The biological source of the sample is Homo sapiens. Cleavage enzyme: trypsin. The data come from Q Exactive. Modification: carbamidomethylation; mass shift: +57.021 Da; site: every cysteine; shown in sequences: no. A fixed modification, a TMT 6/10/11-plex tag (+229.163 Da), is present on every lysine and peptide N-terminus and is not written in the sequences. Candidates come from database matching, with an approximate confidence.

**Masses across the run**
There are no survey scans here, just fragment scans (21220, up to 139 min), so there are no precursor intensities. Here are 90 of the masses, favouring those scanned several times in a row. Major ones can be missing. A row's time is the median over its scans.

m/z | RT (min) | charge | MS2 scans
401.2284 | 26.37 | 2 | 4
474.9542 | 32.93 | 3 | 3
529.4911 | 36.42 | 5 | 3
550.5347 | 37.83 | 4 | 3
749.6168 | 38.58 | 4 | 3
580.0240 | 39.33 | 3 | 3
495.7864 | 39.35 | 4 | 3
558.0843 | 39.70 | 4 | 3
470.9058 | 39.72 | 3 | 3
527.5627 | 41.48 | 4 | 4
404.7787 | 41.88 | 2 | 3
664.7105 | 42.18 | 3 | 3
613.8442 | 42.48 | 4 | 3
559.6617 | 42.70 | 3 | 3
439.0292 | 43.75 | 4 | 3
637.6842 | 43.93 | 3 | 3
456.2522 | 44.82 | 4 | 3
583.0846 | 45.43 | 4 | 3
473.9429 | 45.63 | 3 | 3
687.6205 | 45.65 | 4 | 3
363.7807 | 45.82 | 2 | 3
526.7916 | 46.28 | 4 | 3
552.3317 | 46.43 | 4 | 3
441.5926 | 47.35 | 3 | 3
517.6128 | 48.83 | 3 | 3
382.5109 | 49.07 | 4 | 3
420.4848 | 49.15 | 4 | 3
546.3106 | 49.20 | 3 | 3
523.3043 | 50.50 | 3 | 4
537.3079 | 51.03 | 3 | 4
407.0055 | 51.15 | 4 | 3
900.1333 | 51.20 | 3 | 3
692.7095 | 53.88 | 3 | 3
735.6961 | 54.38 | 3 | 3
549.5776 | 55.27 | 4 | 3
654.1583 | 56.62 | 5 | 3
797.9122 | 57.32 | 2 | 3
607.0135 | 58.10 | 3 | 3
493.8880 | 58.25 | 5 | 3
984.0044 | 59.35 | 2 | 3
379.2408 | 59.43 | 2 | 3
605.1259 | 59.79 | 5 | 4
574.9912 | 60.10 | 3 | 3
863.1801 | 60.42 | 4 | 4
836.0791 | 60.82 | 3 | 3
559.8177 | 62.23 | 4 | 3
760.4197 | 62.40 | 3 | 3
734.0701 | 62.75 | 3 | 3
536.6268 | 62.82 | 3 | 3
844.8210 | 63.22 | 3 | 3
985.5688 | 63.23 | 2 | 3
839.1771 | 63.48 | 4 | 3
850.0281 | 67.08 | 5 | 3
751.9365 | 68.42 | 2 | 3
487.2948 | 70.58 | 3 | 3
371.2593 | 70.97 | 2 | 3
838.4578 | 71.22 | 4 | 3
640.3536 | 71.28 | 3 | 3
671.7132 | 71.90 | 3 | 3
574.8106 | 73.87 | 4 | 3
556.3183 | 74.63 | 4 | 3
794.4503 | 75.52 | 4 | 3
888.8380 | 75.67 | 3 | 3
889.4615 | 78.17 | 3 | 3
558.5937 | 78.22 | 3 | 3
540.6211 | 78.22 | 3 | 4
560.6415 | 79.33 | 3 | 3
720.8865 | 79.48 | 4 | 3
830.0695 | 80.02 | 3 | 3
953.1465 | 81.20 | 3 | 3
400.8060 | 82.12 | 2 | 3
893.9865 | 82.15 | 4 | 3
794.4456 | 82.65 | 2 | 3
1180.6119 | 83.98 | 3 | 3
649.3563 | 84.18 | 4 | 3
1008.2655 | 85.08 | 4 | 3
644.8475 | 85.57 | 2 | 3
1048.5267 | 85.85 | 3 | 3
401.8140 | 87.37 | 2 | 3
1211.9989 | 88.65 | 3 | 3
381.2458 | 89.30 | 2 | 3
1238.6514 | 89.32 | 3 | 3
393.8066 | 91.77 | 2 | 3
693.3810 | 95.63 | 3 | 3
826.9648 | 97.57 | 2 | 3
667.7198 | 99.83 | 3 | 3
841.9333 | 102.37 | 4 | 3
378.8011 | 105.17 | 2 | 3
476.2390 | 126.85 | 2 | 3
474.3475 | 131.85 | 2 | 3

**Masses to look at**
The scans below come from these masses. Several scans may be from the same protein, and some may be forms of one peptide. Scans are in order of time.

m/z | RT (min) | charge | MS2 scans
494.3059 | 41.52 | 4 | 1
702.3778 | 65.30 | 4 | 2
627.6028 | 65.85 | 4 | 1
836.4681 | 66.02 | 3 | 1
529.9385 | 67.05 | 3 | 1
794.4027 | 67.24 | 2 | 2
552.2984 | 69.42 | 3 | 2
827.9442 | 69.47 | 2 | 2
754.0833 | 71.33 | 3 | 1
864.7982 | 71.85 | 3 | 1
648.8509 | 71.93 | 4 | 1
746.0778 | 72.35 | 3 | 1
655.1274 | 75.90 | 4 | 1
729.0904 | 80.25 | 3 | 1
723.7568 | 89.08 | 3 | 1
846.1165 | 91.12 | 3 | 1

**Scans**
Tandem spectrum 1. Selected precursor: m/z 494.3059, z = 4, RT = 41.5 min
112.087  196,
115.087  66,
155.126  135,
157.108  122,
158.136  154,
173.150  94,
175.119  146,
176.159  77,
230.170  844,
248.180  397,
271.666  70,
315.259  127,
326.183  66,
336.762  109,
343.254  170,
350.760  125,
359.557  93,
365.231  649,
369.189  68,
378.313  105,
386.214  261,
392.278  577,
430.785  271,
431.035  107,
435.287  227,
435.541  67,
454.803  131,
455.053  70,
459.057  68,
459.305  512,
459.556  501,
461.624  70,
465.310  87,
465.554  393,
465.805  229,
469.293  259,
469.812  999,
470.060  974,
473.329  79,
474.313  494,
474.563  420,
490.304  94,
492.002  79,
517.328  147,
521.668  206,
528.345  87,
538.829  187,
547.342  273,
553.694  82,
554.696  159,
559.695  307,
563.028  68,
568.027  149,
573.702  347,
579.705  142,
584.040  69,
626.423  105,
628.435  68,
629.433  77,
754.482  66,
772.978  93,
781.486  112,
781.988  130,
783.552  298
Marked peaks:
ion	m/z
p-H3PO4++++	469.812
p-H3PO4++++ isotope	470.060
cleaved tag	230.170
y8+++	365.231
b3-H3PO4++	392.278
b3-H3PO4	783.552
y8++	547.342
y4	386.214
imm. R-NH3	112.087
y8-NH3++	538.829
b1	343.254
y1	175.119
a1	315.259
b2++	350.760
y1-H2O	157.108
y7-NH3++	490.304
y4-NH3	369.189
Top candidate: IKT(ph)PPKRPGGR [firm]
Protein: Histone-lysine N-methyltransferase EZH2 (EZH2, Q15910)

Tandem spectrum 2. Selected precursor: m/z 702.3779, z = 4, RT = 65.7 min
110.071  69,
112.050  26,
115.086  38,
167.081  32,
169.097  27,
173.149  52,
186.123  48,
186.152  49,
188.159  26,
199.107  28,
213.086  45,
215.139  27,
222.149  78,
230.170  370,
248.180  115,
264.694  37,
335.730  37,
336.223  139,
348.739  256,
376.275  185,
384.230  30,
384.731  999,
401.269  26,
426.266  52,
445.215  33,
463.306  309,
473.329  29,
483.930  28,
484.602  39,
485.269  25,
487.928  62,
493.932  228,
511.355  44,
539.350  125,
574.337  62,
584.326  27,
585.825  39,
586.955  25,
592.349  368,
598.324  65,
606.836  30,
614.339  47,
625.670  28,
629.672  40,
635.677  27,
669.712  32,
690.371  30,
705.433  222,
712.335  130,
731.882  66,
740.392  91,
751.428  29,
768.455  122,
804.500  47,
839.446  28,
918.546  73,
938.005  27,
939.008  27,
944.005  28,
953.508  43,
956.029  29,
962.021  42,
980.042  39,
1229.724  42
Marked peaks:
ion	m/z
b5++	384.731
cleaved tag	230.170
y3	592.349
y2	463.306
y4	705.433
y1	376.275
b3-NH3	539.350
b5	768.455
b12-H3PO4++	740.392
b2++	222.149
y6	918.546
y3-H2O	574.337
b2-NH3	426.266
y5	804.500
internal PN(deam)	213.086
y9	1229.724
b5-NH3	751.428
b14-H3PO4++	839.446
internal TP	199.107
internal TI	215.139
Top candidate: GRLPN(deam)NS(ph)SRPSTPTINVLESK [good]
Protein: Histone-lysine N-methyltransferase EZH2 (EZH2, Q15910)

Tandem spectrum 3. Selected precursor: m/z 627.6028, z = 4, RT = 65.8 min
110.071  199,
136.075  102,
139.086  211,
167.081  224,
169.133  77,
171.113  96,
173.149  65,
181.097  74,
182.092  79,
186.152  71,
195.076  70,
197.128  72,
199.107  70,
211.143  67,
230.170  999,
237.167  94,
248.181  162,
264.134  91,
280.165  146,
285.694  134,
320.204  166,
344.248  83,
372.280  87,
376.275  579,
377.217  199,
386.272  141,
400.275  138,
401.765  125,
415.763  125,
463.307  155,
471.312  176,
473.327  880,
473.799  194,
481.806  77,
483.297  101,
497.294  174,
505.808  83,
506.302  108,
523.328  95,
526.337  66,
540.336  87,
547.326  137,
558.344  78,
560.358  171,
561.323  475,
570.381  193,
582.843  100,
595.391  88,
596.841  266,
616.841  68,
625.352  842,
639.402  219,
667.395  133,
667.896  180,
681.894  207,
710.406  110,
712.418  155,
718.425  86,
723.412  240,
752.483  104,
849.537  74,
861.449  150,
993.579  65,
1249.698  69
Marked peaks:
ion	m/z
cleaved tag	230.170
y2	473.327
b9++	625.352
y1	376.275
b7++	561.323
b8++	596.841
b11-H2O++	723.412
y4-H3PO4	639.402
b10++	681.894
imm. H	110.071
y7-H3PO4++	473.799
y3	570.381
b6++	497.294
y4-H3PO4++	320.204
b1	386.272
y3++	285.694
b5++	415.763
b2-NH3	506.302
y5-H3PO4	752.483
imm. Y	136.075
internal GL	171.113
b2	523.328
y2++	237.167
internal TP-H2O	181.097
y6-H3PO4	849.537
internal TP	199.107
b9	1249.698
b9-NH3++	616.841
internal PL	211.143
b6	993.579
Top candidate: RHPPLYQAGLTPPLS(ph)PPK [firm]
Protein: Proline-rich protein 12 (PRR12, Q9ULL5)

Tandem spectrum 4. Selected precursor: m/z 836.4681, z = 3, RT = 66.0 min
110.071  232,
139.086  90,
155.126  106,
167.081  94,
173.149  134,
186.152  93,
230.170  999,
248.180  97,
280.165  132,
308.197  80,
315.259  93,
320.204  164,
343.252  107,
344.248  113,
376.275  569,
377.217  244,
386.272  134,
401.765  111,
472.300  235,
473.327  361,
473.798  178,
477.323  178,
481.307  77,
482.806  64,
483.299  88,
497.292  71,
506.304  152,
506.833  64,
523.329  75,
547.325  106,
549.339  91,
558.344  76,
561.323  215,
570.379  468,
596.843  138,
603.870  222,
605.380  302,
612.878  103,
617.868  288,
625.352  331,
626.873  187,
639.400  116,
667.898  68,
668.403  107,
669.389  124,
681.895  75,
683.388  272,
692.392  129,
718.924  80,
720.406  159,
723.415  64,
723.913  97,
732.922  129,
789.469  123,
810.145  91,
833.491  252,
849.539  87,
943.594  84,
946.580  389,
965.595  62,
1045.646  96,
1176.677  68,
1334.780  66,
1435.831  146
The same neutral mass as scan 3, at another charge and at about the same time. Recurring here: that scan's b6++, b7++, b8++, b9++, b10++, y1, y2 and y3.
Marked peaks:
ion	m/z
cleaved tag	230.170
y1	376.275
y3	570.379
y2	473.327
b9++	625.352
imm. H	110.071
b7++	561.323
y7-H3PO4++	473.798
y4-H3PO4++	320.204
b2-NH3	506.304
b8++	596.843
b1	386.272
y4-H3PO4	639.400
b11-H2O++ isotope	723.913
y6-H3PO4	849.539
internal PPL	308.197
b2	523.329
b10++	681.895
b6++	497.292
b11-H2O++	723.415
Top candidate: RHPPLYQAGLTPPLS(ph)PPK [good]; or RHPPLYQAGLT(ph)PPLSPPK [speculative]
Too few site-determining ions to place the modification firmly.
Protein: Proline-rich protein 12 (PRR12, Q9ULL5)

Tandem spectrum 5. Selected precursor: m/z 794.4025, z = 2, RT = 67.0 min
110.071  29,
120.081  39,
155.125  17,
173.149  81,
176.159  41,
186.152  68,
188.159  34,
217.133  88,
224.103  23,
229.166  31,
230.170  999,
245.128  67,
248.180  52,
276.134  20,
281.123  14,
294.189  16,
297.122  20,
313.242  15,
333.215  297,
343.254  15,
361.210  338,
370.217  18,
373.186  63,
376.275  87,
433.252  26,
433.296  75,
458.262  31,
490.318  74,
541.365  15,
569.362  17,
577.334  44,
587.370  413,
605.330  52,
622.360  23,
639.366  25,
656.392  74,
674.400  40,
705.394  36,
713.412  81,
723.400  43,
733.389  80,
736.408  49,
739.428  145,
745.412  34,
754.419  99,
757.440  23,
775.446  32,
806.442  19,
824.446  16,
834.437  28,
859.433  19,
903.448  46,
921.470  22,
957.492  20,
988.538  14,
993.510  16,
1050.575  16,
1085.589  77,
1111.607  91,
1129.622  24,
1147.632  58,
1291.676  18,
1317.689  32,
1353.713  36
Marked peaks:
ion	m/z
cleaved tag	230.170
y4	587.370
b1	361.210
a1	333.215
y1	376.275
b4	733.389
y2	433.296
y3	490.318
y5-H3PO4	656.392
internal PFQ	373.186
b3	605.330
a3	577.334
imm. F	120.081
a4	705.394
p-H3PO4++	745.412
b2	458.262
b5	834.437
y9-H3PO4	1129.622
y6-H3PO4	757.440
a5	806.442
y4-H2O	569.362
Top candidate: MPFQTS(ph)PGGK [good]
Protein: Methyl-CpG-binding protein 2 (MECP2, P51608)

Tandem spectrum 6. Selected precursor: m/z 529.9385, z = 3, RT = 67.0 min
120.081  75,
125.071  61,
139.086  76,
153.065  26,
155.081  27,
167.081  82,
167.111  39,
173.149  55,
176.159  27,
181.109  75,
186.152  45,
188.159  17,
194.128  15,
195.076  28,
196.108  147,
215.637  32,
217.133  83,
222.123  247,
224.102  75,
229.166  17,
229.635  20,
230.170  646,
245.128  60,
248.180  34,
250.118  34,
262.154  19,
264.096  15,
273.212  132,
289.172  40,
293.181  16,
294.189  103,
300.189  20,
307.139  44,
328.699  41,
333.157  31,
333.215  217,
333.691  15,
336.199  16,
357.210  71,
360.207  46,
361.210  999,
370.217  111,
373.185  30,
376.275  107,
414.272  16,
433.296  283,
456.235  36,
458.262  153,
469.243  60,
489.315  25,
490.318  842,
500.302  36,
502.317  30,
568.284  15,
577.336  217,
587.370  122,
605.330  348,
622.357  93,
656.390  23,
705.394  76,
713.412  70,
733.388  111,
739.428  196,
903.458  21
Same neutral mass as scan 5, in a different charge state and at about the same time. The peaks in common include scan 5's b1, b2, b3, b4, y1, y2, y3 and y4.
Marked peaks:
ion	m/z
b1	361.210
y3	490.318
cleaved tag	230.170
b3	605.330
y2	433.296
a1	333.215
a3	577.336
b2	458.262
y4	587.370
b4	733.388
y1	376.275
y4++	294.189
internal PF-CO	217.133
a4	705.394
imm. F	120.081
internal PF	245.128
y5-H3PO4++	328.699
internal PFQ	373.185
internal PG	155.081
y5-H3PO4	656.390
b6-H3PO4	903.458
Top candidate: MPFQTS(ph)PGGK [good]; or MPFQT(ph)SPGGK [speculative]
Too few site-determining ions to place the modification firmly.
Protein: Methyl-CpG-binding protein 2 (MECP2, P51608)

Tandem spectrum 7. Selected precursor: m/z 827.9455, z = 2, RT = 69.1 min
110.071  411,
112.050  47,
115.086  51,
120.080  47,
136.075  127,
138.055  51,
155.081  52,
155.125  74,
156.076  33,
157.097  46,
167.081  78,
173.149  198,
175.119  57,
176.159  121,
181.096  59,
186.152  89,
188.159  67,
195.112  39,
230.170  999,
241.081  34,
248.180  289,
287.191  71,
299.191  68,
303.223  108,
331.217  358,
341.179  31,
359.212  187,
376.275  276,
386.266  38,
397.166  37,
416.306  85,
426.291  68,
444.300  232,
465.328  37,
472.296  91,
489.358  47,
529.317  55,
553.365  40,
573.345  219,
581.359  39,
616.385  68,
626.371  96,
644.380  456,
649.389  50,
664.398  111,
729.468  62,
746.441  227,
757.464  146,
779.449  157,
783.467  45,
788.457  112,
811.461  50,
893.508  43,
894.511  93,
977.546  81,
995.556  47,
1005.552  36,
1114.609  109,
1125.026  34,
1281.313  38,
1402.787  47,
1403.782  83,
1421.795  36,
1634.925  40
Marked peaks:
ion	m/z
cleaved tag	230.170
imm. H	110.071
b1	331.217
y1	376.275
b2	444.300
y4	746.441
b4-H3PO4	664.398
a1	303.223
a2	416.306
b2-H2O	426.291
y3	649.389
b5-H3PO4	811.461
y2	489.358
imm. F	120.080
y5	893.508
a3	553.365
b3	581.359
Top candidate: TIHT(ph)FPCLK [firm]
Protein: Cerebellar degeneration-related protein 2-like (CDR2L, Q86X02)

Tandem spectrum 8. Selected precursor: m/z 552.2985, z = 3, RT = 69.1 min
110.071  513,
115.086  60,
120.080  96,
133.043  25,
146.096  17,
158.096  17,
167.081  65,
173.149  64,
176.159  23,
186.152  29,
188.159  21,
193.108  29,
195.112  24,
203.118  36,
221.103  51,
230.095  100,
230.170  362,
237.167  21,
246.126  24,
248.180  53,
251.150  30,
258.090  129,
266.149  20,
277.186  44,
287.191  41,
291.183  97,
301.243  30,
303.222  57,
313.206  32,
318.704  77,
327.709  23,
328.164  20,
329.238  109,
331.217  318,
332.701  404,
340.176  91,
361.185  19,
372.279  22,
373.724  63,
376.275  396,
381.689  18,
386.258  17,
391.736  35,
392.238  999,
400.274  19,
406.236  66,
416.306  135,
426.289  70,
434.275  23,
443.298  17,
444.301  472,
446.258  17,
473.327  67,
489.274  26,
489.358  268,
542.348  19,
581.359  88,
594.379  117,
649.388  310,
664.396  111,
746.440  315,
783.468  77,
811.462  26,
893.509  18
The same neutral mass as scan 7, at another charge and at about the same time. Recurring here: that scan's b1, b2, b3, y1, y2, y3, y4 and y5.
Marked peaks:
ion	m/z
imm. H	110.071
b2	444.301
b4-H3PO4++	332.701
y1	376.275
cleaved tag	230.170
b1	331.217
y4	746.440
y3	649.388
y2	489.358
a2	416.306
internal PC	258.090
b4-H3PO4	664.396
internal PC-CO	230.095
b3++	291.183
imm. F	120.080
b3	581.359
b2-H2O	426.289
b5-H3PO4++	406.236
y4++	373.724
a1	303.222
internal IH	251.150
b5-H3PO4	811.462
imm. C(cam)	133.043
b4++	381.689
y5	893.509
Top candidate: TIHT(ph)FPCLK [firm]
Protein: Cerebellar degeneration-related protein 2-like (CDR2L, Q86X02)

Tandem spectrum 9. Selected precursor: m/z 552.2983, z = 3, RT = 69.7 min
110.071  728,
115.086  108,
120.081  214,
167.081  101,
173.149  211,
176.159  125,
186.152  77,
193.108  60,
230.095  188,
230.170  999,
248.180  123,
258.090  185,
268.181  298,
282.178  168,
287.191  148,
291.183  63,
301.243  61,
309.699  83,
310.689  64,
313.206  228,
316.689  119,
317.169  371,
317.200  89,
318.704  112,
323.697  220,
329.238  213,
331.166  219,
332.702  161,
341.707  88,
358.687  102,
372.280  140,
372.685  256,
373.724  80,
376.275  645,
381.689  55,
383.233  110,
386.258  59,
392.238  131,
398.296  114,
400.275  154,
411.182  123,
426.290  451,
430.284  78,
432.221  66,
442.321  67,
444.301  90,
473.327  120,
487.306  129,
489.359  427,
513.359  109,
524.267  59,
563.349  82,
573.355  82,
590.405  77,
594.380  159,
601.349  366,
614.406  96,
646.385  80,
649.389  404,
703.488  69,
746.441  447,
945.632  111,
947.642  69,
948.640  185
The same precursor as scan 8. A modification may sit on another residue here, which would move the fragments between the two sites. Shared peaks include scan 8's b4++, y1, y2, y3, y4 and y4++.
Marked peaks:
ion	m/z
cleaved tag	230.170
imm. H	110.071
y1	376.275
b2-H3PO4	426.290
y4	746.441
y2	489.359
y3	649.389
b4-H2O++	372.685
b3++	331.166
imm. F	120.081
b3-H3PO4++	282.178
b4-H3PO4++	332.702
b1	411.182
y3-NH3++	316.689
b3-H3PO4	563.349
y4++	373.724
b2	524.267
b4++	381.689
Top candidate: T(ph)IHTFPCLK [firm]
Protein: Cerebellar degeneration-related protein 2-like (CDR2L, Q86X02)

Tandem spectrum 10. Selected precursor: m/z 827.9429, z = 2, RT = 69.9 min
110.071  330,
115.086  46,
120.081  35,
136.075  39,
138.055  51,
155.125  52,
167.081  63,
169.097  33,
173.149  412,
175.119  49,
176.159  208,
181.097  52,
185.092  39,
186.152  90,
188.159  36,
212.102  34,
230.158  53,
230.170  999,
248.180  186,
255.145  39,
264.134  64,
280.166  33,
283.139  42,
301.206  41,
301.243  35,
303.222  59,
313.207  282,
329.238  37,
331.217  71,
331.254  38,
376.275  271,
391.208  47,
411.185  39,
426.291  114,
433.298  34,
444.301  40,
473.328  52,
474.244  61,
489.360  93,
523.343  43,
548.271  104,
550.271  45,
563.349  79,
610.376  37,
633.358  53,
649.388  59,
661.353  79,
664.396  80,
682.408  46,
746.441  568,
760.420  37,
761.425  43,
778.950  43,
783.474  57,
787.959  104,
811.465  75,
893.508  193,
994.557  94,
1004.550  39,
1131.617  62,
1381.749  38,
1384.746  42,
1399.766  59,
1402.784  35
The same neutral mass as scan 9, at another charge and at about the same time. The peaks in common include scan 9's b1, y1, y2, y3 and y4.
Marked peaks:
ion	m/z
cleaved tag	230.170
y4	746.441
imm. H	110.071
y1	376.275
y5	893.508
b2-H3PO4	426.291
y6	994.557
y2	489.360
b4-H3PO4	664.396
b3-H3PO4	563.349
b5-H3PO4	811.465
y7	1131.617
y3	649.388
p-H3PO4++	778.950
b1	411.185
imm. F	120.081
Top candidate: T(ph)IHTFPCLK [firm]
Protein: Cerebellar degeneration-related protein 2-like (CDR2L, Q86X02)

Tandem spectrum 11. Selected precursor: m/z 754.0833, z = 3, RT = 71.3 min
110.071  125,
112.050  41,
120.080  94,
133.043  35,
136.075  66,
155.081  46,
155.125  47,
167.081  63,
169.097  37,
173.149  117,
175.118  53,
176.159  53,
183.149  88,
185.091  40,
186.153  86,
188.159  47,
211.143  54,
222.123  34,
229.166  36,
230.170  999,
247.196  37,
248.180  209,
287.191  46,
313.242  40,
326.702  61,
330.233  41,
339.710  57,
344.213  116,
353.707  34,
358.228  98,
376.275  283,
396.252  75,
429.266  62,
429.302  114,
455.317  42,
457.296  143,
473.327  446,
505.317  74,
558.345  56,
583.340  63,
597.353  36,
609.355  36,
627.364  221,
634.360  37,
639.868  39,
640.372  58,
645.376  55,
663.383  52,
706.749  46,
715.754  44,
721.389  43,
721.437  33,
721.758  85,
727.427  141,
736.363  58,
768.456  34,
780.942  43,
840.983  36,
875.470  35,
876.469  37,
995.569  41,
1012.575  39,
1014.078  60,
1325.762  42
Marked peaks:
ion	m/z
cleaved tag	230.170
y2	473.327
y1	376.275
b5-H3PO4	627.364
b3	457.296
b2	344.213
a3	429.302
imm. F	120.080
b4	558.345
y7++	663.383
b1	287.191
y7	1325.762
y2-H2O	455.317
imm. C(cam)	133.043
y9++	768.456
Top candidate: GGLTS(ph)PIFCSTKPK [firm]
Protein: Proline-rich protein 12 (PRR12, Q9ULL5)

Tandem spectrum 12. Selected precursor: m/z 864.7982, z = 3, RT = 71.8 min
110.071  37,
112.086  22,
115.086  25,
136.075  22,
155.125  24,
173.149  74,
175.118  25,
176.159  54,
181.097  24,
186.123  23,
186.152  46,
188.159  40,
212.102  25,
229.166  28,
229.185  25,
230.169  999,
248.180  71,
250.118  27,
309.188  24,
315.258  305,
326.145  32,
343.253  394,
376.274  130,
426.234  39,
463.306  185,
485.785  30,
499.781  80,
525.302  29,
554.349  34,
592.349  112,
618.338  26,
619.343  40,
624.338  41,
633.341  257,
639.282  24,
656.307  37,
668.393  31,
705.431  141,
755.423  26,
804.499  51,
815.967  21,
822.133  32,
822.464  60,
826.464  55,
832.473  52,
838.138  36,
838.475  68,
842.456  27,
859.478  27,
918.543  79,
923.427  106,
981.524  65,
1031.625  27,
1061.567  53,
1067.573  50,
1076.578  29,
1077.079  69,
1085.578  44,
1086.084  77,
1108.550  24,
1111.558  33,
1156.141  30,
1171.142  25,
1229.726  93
Against scan 2, this peptide measures about 214.11 Da lighter. Recurring here: that scan's y1, y2, y3, y4, y5, y6 and y9. Moved by the same mass: that scan's b5 to 554.349 (b3 here).
Marked peaks:
ion	m/z
cleaved tag	230.169
b1	343.253
a1	315.258
b10-H3PO4++	633.341
y2	463.306
y4	705.431
y1	376.274
y3	592.349
y9	1229.726
b7++	499.781
y6	918.543
y18-H3PO4++ isotope	1077.079
b7-NH3	981.524
y5	804.499
internal PTIN	426.234
internal PNNSSR	656.307
b3	554.349
internal PNN	326.145
b4	668.393
internal PTINV	525.302
y18-H3PO4++	1076.578
b6	842.456
y7	1031.625
b5	755.423
internal PN	212.102
imm. R-NH3	112.086
Top candidate: LPNNSSRPST(ph)PTINVLESK [fair]; or LPNNSSRPS(ph)TPTINVLESK [speculative]
Too few site-determining ions to place the modification firmly.
Protein: Histone-lysine N-methyltransferase EZH2 (EZH2, Q15910)

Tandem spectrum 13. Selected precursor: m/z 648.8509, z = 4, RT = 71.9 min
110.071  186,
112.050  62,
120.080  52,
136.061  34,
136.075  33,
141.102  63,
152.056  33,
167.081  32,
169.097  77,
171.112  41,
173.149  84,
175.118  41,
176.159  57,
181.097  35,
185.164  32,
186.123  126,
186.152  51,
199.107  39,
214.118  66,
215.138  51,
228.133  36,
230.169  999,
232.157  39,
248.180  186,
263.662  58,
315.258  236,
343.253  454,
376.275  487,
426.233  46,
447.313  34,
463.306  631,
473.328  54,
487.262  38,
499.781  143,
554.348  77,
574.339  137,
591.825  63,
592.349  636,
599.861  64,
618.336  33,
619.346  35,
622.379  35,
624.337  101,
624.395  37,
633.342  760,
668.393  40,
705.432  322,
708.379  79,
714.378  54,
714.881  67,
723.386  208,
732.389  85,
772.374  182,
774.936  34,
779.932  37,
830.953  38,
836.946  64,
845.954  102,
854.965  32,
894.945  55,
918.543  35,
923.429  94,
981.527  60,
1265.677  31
Relative to scan 2, the neutral mass is about 214.11 Da lighter. Recurring here: that scan's y1, y2, y3, y4 and y6. Shifted by that mass: scan 2's b5 to 554.348 (b3 here).
Marked peaks:
ion	m/z
cleaved tag	230.169
b10-H3PO4++	633.342
y3	592.349
y2	463.306
y1	376.275
b1	343.253
y4	705.432
a1	315.258
b12-H2O++	772.374
b7++	499.781
y3-H2O	574.339
internal NV-CO	186.123
b14-H3PO4++	845.954
b12-H3PO4++	732.389
b3	554.348
internal NV	214.118
b9++	591.825
b7-NH3	981.527
b14++	894.945
internal TI	215.138
internal PTIN	426.233
internal PT-CO	171.112
b4	668.393
y2++	232.157
internal PT	199.107
internal IN	228.133
y6	918.543
internal PT-H2O	181.097
b10-H3PO4	1265.677
Top candidate: LPNNSSRPST(ph)PTINVLESK [good]
Protein: Histone-lysine N-methyltransferase EZH2 (EZH2, Q15910)

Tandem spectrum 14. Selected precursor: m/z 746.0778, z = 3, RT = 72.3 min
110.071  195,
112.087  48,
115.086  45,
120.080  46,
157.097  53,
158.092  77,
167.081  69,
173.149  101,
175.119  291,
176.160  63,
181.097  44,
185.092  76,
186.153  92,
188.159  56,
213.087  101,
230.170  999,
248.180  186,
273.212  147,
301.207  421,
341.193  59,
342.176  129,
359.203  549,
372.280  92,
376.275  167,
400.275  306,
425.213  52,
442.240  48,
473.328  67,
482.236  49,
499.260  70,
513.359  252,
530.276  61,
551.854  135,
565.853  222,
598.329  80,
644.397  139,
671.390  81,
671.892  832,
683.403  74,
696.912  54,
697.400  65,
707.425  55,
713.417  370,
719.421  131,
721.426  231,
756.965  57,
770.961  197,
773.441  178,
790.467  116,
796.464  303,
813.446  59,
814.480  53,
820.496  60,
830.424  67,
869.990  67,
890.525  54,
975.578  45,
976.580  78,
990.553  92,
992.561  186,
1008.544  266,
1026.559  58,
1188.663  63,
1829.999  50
Marked peaks:
ion	m/z
cleaved tag	230.170
b8++	671.892
y3	359.203
b1	301.207
p-H3PO4+++	713.417
b2	400.275
y8-H3PO4	796.464
y1	175.119
y10-H3PO4	1008.544
b3	513.359
b9++	721.426
b6++	565.853
b10++	770.961
b5	773.441
a1	273.212
b4	644.397
y3-NH3	342.176
internal PD	213.087
a2	372.280
y6-H3PO4	598.329
y1-NH3	158.092
internal PS	185.092
y11-H3PO4++	683.403
y5-H3PO4	499.260
internal PS-H2O	167.081
y14-H3PO4++	869.990
y7-H3PO4	697.400
b11++	820.496
y13-H3PO4++	813.446
y3-H2O	341.193
b13-H3PO4++	890.525
internal VG	157.097
imm. R-NH3	112.087
y4-H3PO4	442.240
Top candidate: AVLMEKPDVVVGT(ph)PSR [firm]
Protein: Probable ATP-dependent RNA helicase DDX56 (DDX56, Q9NY93)

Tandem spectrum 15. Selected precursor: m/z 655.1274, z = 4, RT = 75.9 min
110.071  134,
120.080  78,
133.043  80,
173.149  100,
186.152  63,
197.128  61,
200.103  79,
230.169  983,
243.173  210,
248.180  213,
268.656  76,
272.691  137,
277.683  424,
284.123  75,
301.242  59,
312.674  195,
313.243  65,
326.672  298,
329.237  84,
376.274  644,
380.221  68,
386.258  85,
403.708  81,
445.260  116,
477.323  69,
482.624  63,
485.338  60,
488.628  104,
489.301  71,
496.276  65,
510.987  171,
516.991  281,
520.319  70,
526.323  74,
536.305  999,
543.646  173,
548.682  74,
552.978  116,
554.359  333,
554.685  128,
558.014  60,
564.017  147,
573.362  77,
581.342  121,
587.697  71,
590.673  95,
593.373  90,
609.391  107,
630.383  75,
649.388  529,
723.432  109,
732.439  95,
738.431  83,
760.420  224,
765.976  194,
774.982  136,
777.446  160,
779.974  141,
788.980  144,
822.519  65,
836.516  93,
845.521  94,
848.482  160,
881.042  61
Marked peaks:
ion	m/z
y2	536.305
cleaved tag	230.169
y1	376.274
y3	649.388
b3-H3PO4++	277.683
b3-H3PO4	554.359
b3++	326.672
y4-NH3	760.420
b2++	243.173
y4	777.446
y5	848.482
b11-H3PO4++	779.974
b11+++	552.978
b10-H3PO4++	723.432
internal PGPK	609.391
b12+++	590.673
b12-H3PO4++	836.516
b1	329.237
internal PKPEG	738.431
b5++	403.708
imm. C(cam)	133.043
internal AQ	200.103
y2++	268.656
internal PEG	284.123
b9+++	496.276
b2	485.338
a1	301.242
Top candidate: VRS(ph)PGPKPEGLLAQLCK [firm]
Protein: Centrosome-associated protein 350 (CEP350, Q5VT06)

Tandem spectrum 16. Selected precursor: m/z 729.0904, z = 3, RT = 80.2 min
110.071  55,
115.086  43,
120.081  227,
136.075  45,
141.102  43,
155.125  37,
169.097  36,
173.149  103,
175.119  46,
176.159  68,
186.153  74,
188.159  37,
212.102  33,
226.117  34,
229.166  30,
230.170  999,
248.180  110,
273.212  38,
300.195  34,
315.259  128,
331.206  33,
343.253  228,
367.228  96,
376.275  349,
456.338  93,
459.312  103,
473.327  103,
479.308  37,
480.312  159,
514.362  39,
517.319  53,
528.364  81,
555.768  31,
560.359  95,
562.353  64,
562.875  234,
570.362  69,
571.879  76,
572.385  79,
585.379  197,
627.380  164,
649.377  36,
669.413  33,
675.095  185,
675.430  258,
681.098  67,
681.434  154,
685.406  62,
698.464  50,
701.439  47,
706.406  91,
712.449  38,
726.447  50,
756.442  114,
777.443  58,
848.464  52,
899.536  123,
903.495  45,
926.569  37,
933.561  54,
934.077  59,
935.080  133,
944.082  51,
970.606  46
Marked peaks:
ion	m/z
cleaved tag	230.170
y1	376.275
b6-H3PO4++	562.875
b1	343.253
b3	585.379
a1	315.259
y6-CH4SO	899.536
y2-CH4SO	459.312
b2	456.338
b5++	528.364
b4	698.464
b9-H3PO4++	726.447
y4-CH4SO	701.439
Top candidate: LLELKS(ph)PTELM(ox)K [tentative]; or LLELKSPT(ph)ELM(ox)K [tentative]
Too few site-determining ions to place the modification firmly.
Protein: Centrosome-associated protein 350 (CEP350, Q5VT06)

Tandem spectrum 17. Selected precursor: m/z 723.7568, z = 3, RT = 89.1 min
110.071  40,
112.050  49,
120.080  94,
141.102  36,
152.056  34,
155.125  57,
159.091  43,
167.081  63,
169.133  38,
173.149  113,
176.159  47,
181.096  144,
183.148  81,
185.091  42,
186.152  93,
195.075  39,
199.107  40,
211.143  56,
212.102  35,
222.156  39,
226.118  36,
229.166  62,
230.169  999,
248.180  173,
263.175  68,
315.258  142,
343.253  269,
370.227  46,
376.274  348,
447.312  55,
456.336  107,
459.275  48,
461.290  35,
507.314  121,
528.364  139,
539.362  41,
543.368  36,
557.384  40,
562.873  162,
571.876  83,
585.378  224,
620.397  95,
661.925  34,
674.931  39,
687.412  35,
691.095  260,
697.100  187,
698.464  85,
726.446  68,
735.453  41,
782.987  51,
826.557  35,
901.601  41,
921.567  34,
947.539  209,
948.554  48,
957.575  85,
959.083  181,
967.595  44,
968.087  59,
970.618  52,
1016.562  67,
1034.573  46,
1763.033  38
Marked peaks:
ion	m/z
cleaved tag	230.169
y1	376.274
b1	343.253
p-H3PO4+++	691.095
b3	585.378
y6	947.539
b6-H3PO4++	562.873
a1	315.258
b5++	528.364
y2	507.314
b2	456.336
y3	620.397
b4	698.464
b9-H3PO4++	726.446
y7-H3PO4	1016.562
b10-H3PO4++	782.987
a3	557.384
y8-H3PO4++	687.412
b8-H3PO4++	661.925
Top candidate: LLELKS(ph)PTELMK [firm]
Protein: Centrosome-associated protein 350 (CEP350, Q5VT06)

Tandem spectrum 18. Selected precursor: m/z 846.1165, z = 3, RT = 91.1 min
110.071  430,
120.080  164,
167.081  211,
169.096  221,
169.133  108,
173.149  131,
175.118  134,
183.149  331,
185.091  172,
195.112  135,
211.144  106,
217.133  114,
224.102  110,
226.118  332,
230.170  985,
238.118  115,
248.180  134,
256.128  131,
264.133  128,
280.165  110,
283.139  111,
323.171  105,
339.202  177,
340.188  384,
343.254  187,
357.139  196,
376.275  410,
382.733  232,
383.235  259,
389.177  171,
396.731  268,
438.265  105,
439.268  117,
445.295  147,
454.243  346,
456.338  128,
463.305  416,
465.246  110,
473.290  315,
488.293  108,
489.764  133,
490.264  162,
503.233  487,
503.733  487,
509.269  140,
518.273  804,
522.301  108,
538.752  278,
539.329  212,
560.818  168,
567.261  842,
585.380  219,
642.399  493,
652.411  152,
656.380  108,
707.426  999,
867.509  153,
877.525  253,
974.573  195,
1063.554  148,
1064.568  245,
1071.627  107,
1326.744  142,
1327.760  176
Marked peaks:
ion	m/z
y4	707.426
cleaved tag	230.170
b9++	567.261
b9-H3PO4++	518.273
b7++	503.233
b7++ isotope	503.733
imm. H	110.071
y2	463.305
y1	376.275
b5-H3PO4++	340.188
b7-H3PO4++	454.243
internal LP-CO	183.149
b3	473.290
b8++	538.752
b6-H3PO4++	396.731
internal PS-H2O	167.081
internal PSGD	357.139
internal PS	185.091
b5++	389.177
imm. F	120.080
b8-H3PO4++ isotope	490.264
y8	1063.554
a3	445.295
b8-H3PO4++	489.764
internal LP	211.144
Top candidate: GSVHS(ph)LDAGLLLPSGDPFSK selected as M+1 [firm]
Protein: Rab GTPase-binding effector protein 1 (RABEP1, Q15276)

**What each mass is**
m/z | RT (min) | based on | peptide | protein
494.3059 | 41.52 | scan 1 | IKT(ph)PPKRPGGR | EZH2
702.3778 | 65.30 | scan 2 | GRLPN(deam)NS(ph)SRPSTPTINVLESK | EZH2
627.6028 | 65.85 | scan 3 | RHPPLYQAGLTPPLS(ph)PPK | PRR12
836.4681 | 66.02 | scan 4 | RHPPLYQAGLTPPLS(ph)PPK (site uncertain) | PRR12
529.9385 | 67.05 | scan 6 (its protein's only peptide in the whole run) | MPFQTS(ph)PGGK (site uncertain) | MECP2 (rests on one peptide)
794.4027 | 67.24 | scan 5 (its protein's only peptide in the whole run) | MPFQTS(ph)PGGK | MECP2 (rests on one peptide)
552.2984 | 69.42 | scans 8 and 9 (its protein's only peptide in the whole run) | TIHT(ph)FPCLK | CDR2L (rests on one peptide)
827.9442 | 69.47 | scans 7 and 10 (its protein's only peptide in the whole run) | TIHT(ph)FPCLK | CDR2L (rests on one peptide)
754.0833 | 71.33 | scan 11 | GGLTS(ph)PIFCSTKPK | PRR12
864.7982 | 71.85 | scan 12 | LPNNSSRPST(ph)PTINVLESK (site uncertain) | EZH2
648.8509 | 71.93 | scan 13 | LPNNSSRPST(ph)PTINVLESK | EZH2
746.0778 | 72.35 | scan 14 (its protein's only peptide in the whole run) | AVLMEKPDVVVGT(ph)PSR | DDX56 (rests on one peptide)
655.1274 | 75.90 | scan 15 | VRS(ph)PGPKPEGLLAQLCK | CEP350
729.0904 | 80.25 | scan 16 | LLELKS(ph)PTELM(ox)K (site uncertain) | CEP350
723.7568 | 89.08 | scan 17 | LLELKS(ph)PTELMK | CEP350
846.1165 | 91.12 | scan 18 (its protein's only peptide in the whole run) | GSVHS(ph)LDAGLLLPSGDPFSK selected as M+1 | RABEP1 (rests on one peptide)

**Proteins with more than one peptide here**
- Scans 1, 2, 12 and 13: 3 peptides of Histone-lysine N-methyltransferase EZH2 (EZH2, Q15910). These scans cover residues 343-353 and 356-376 of its 746 residues.
- Scans 3, 4 and 11: 2 peptides of Proline-rich protein 12 (PRR12, Q9ULL5). These scans cover residues 1057-1070 and 1294-1311 of its 2036 residues.
- Scans 15, 16 and 17: 2 peptides of Centrosome-associated protein 350 (CEP350, Q5VT06). These scans cover residues 937-953 and 2455-2466 of its 3117 residues.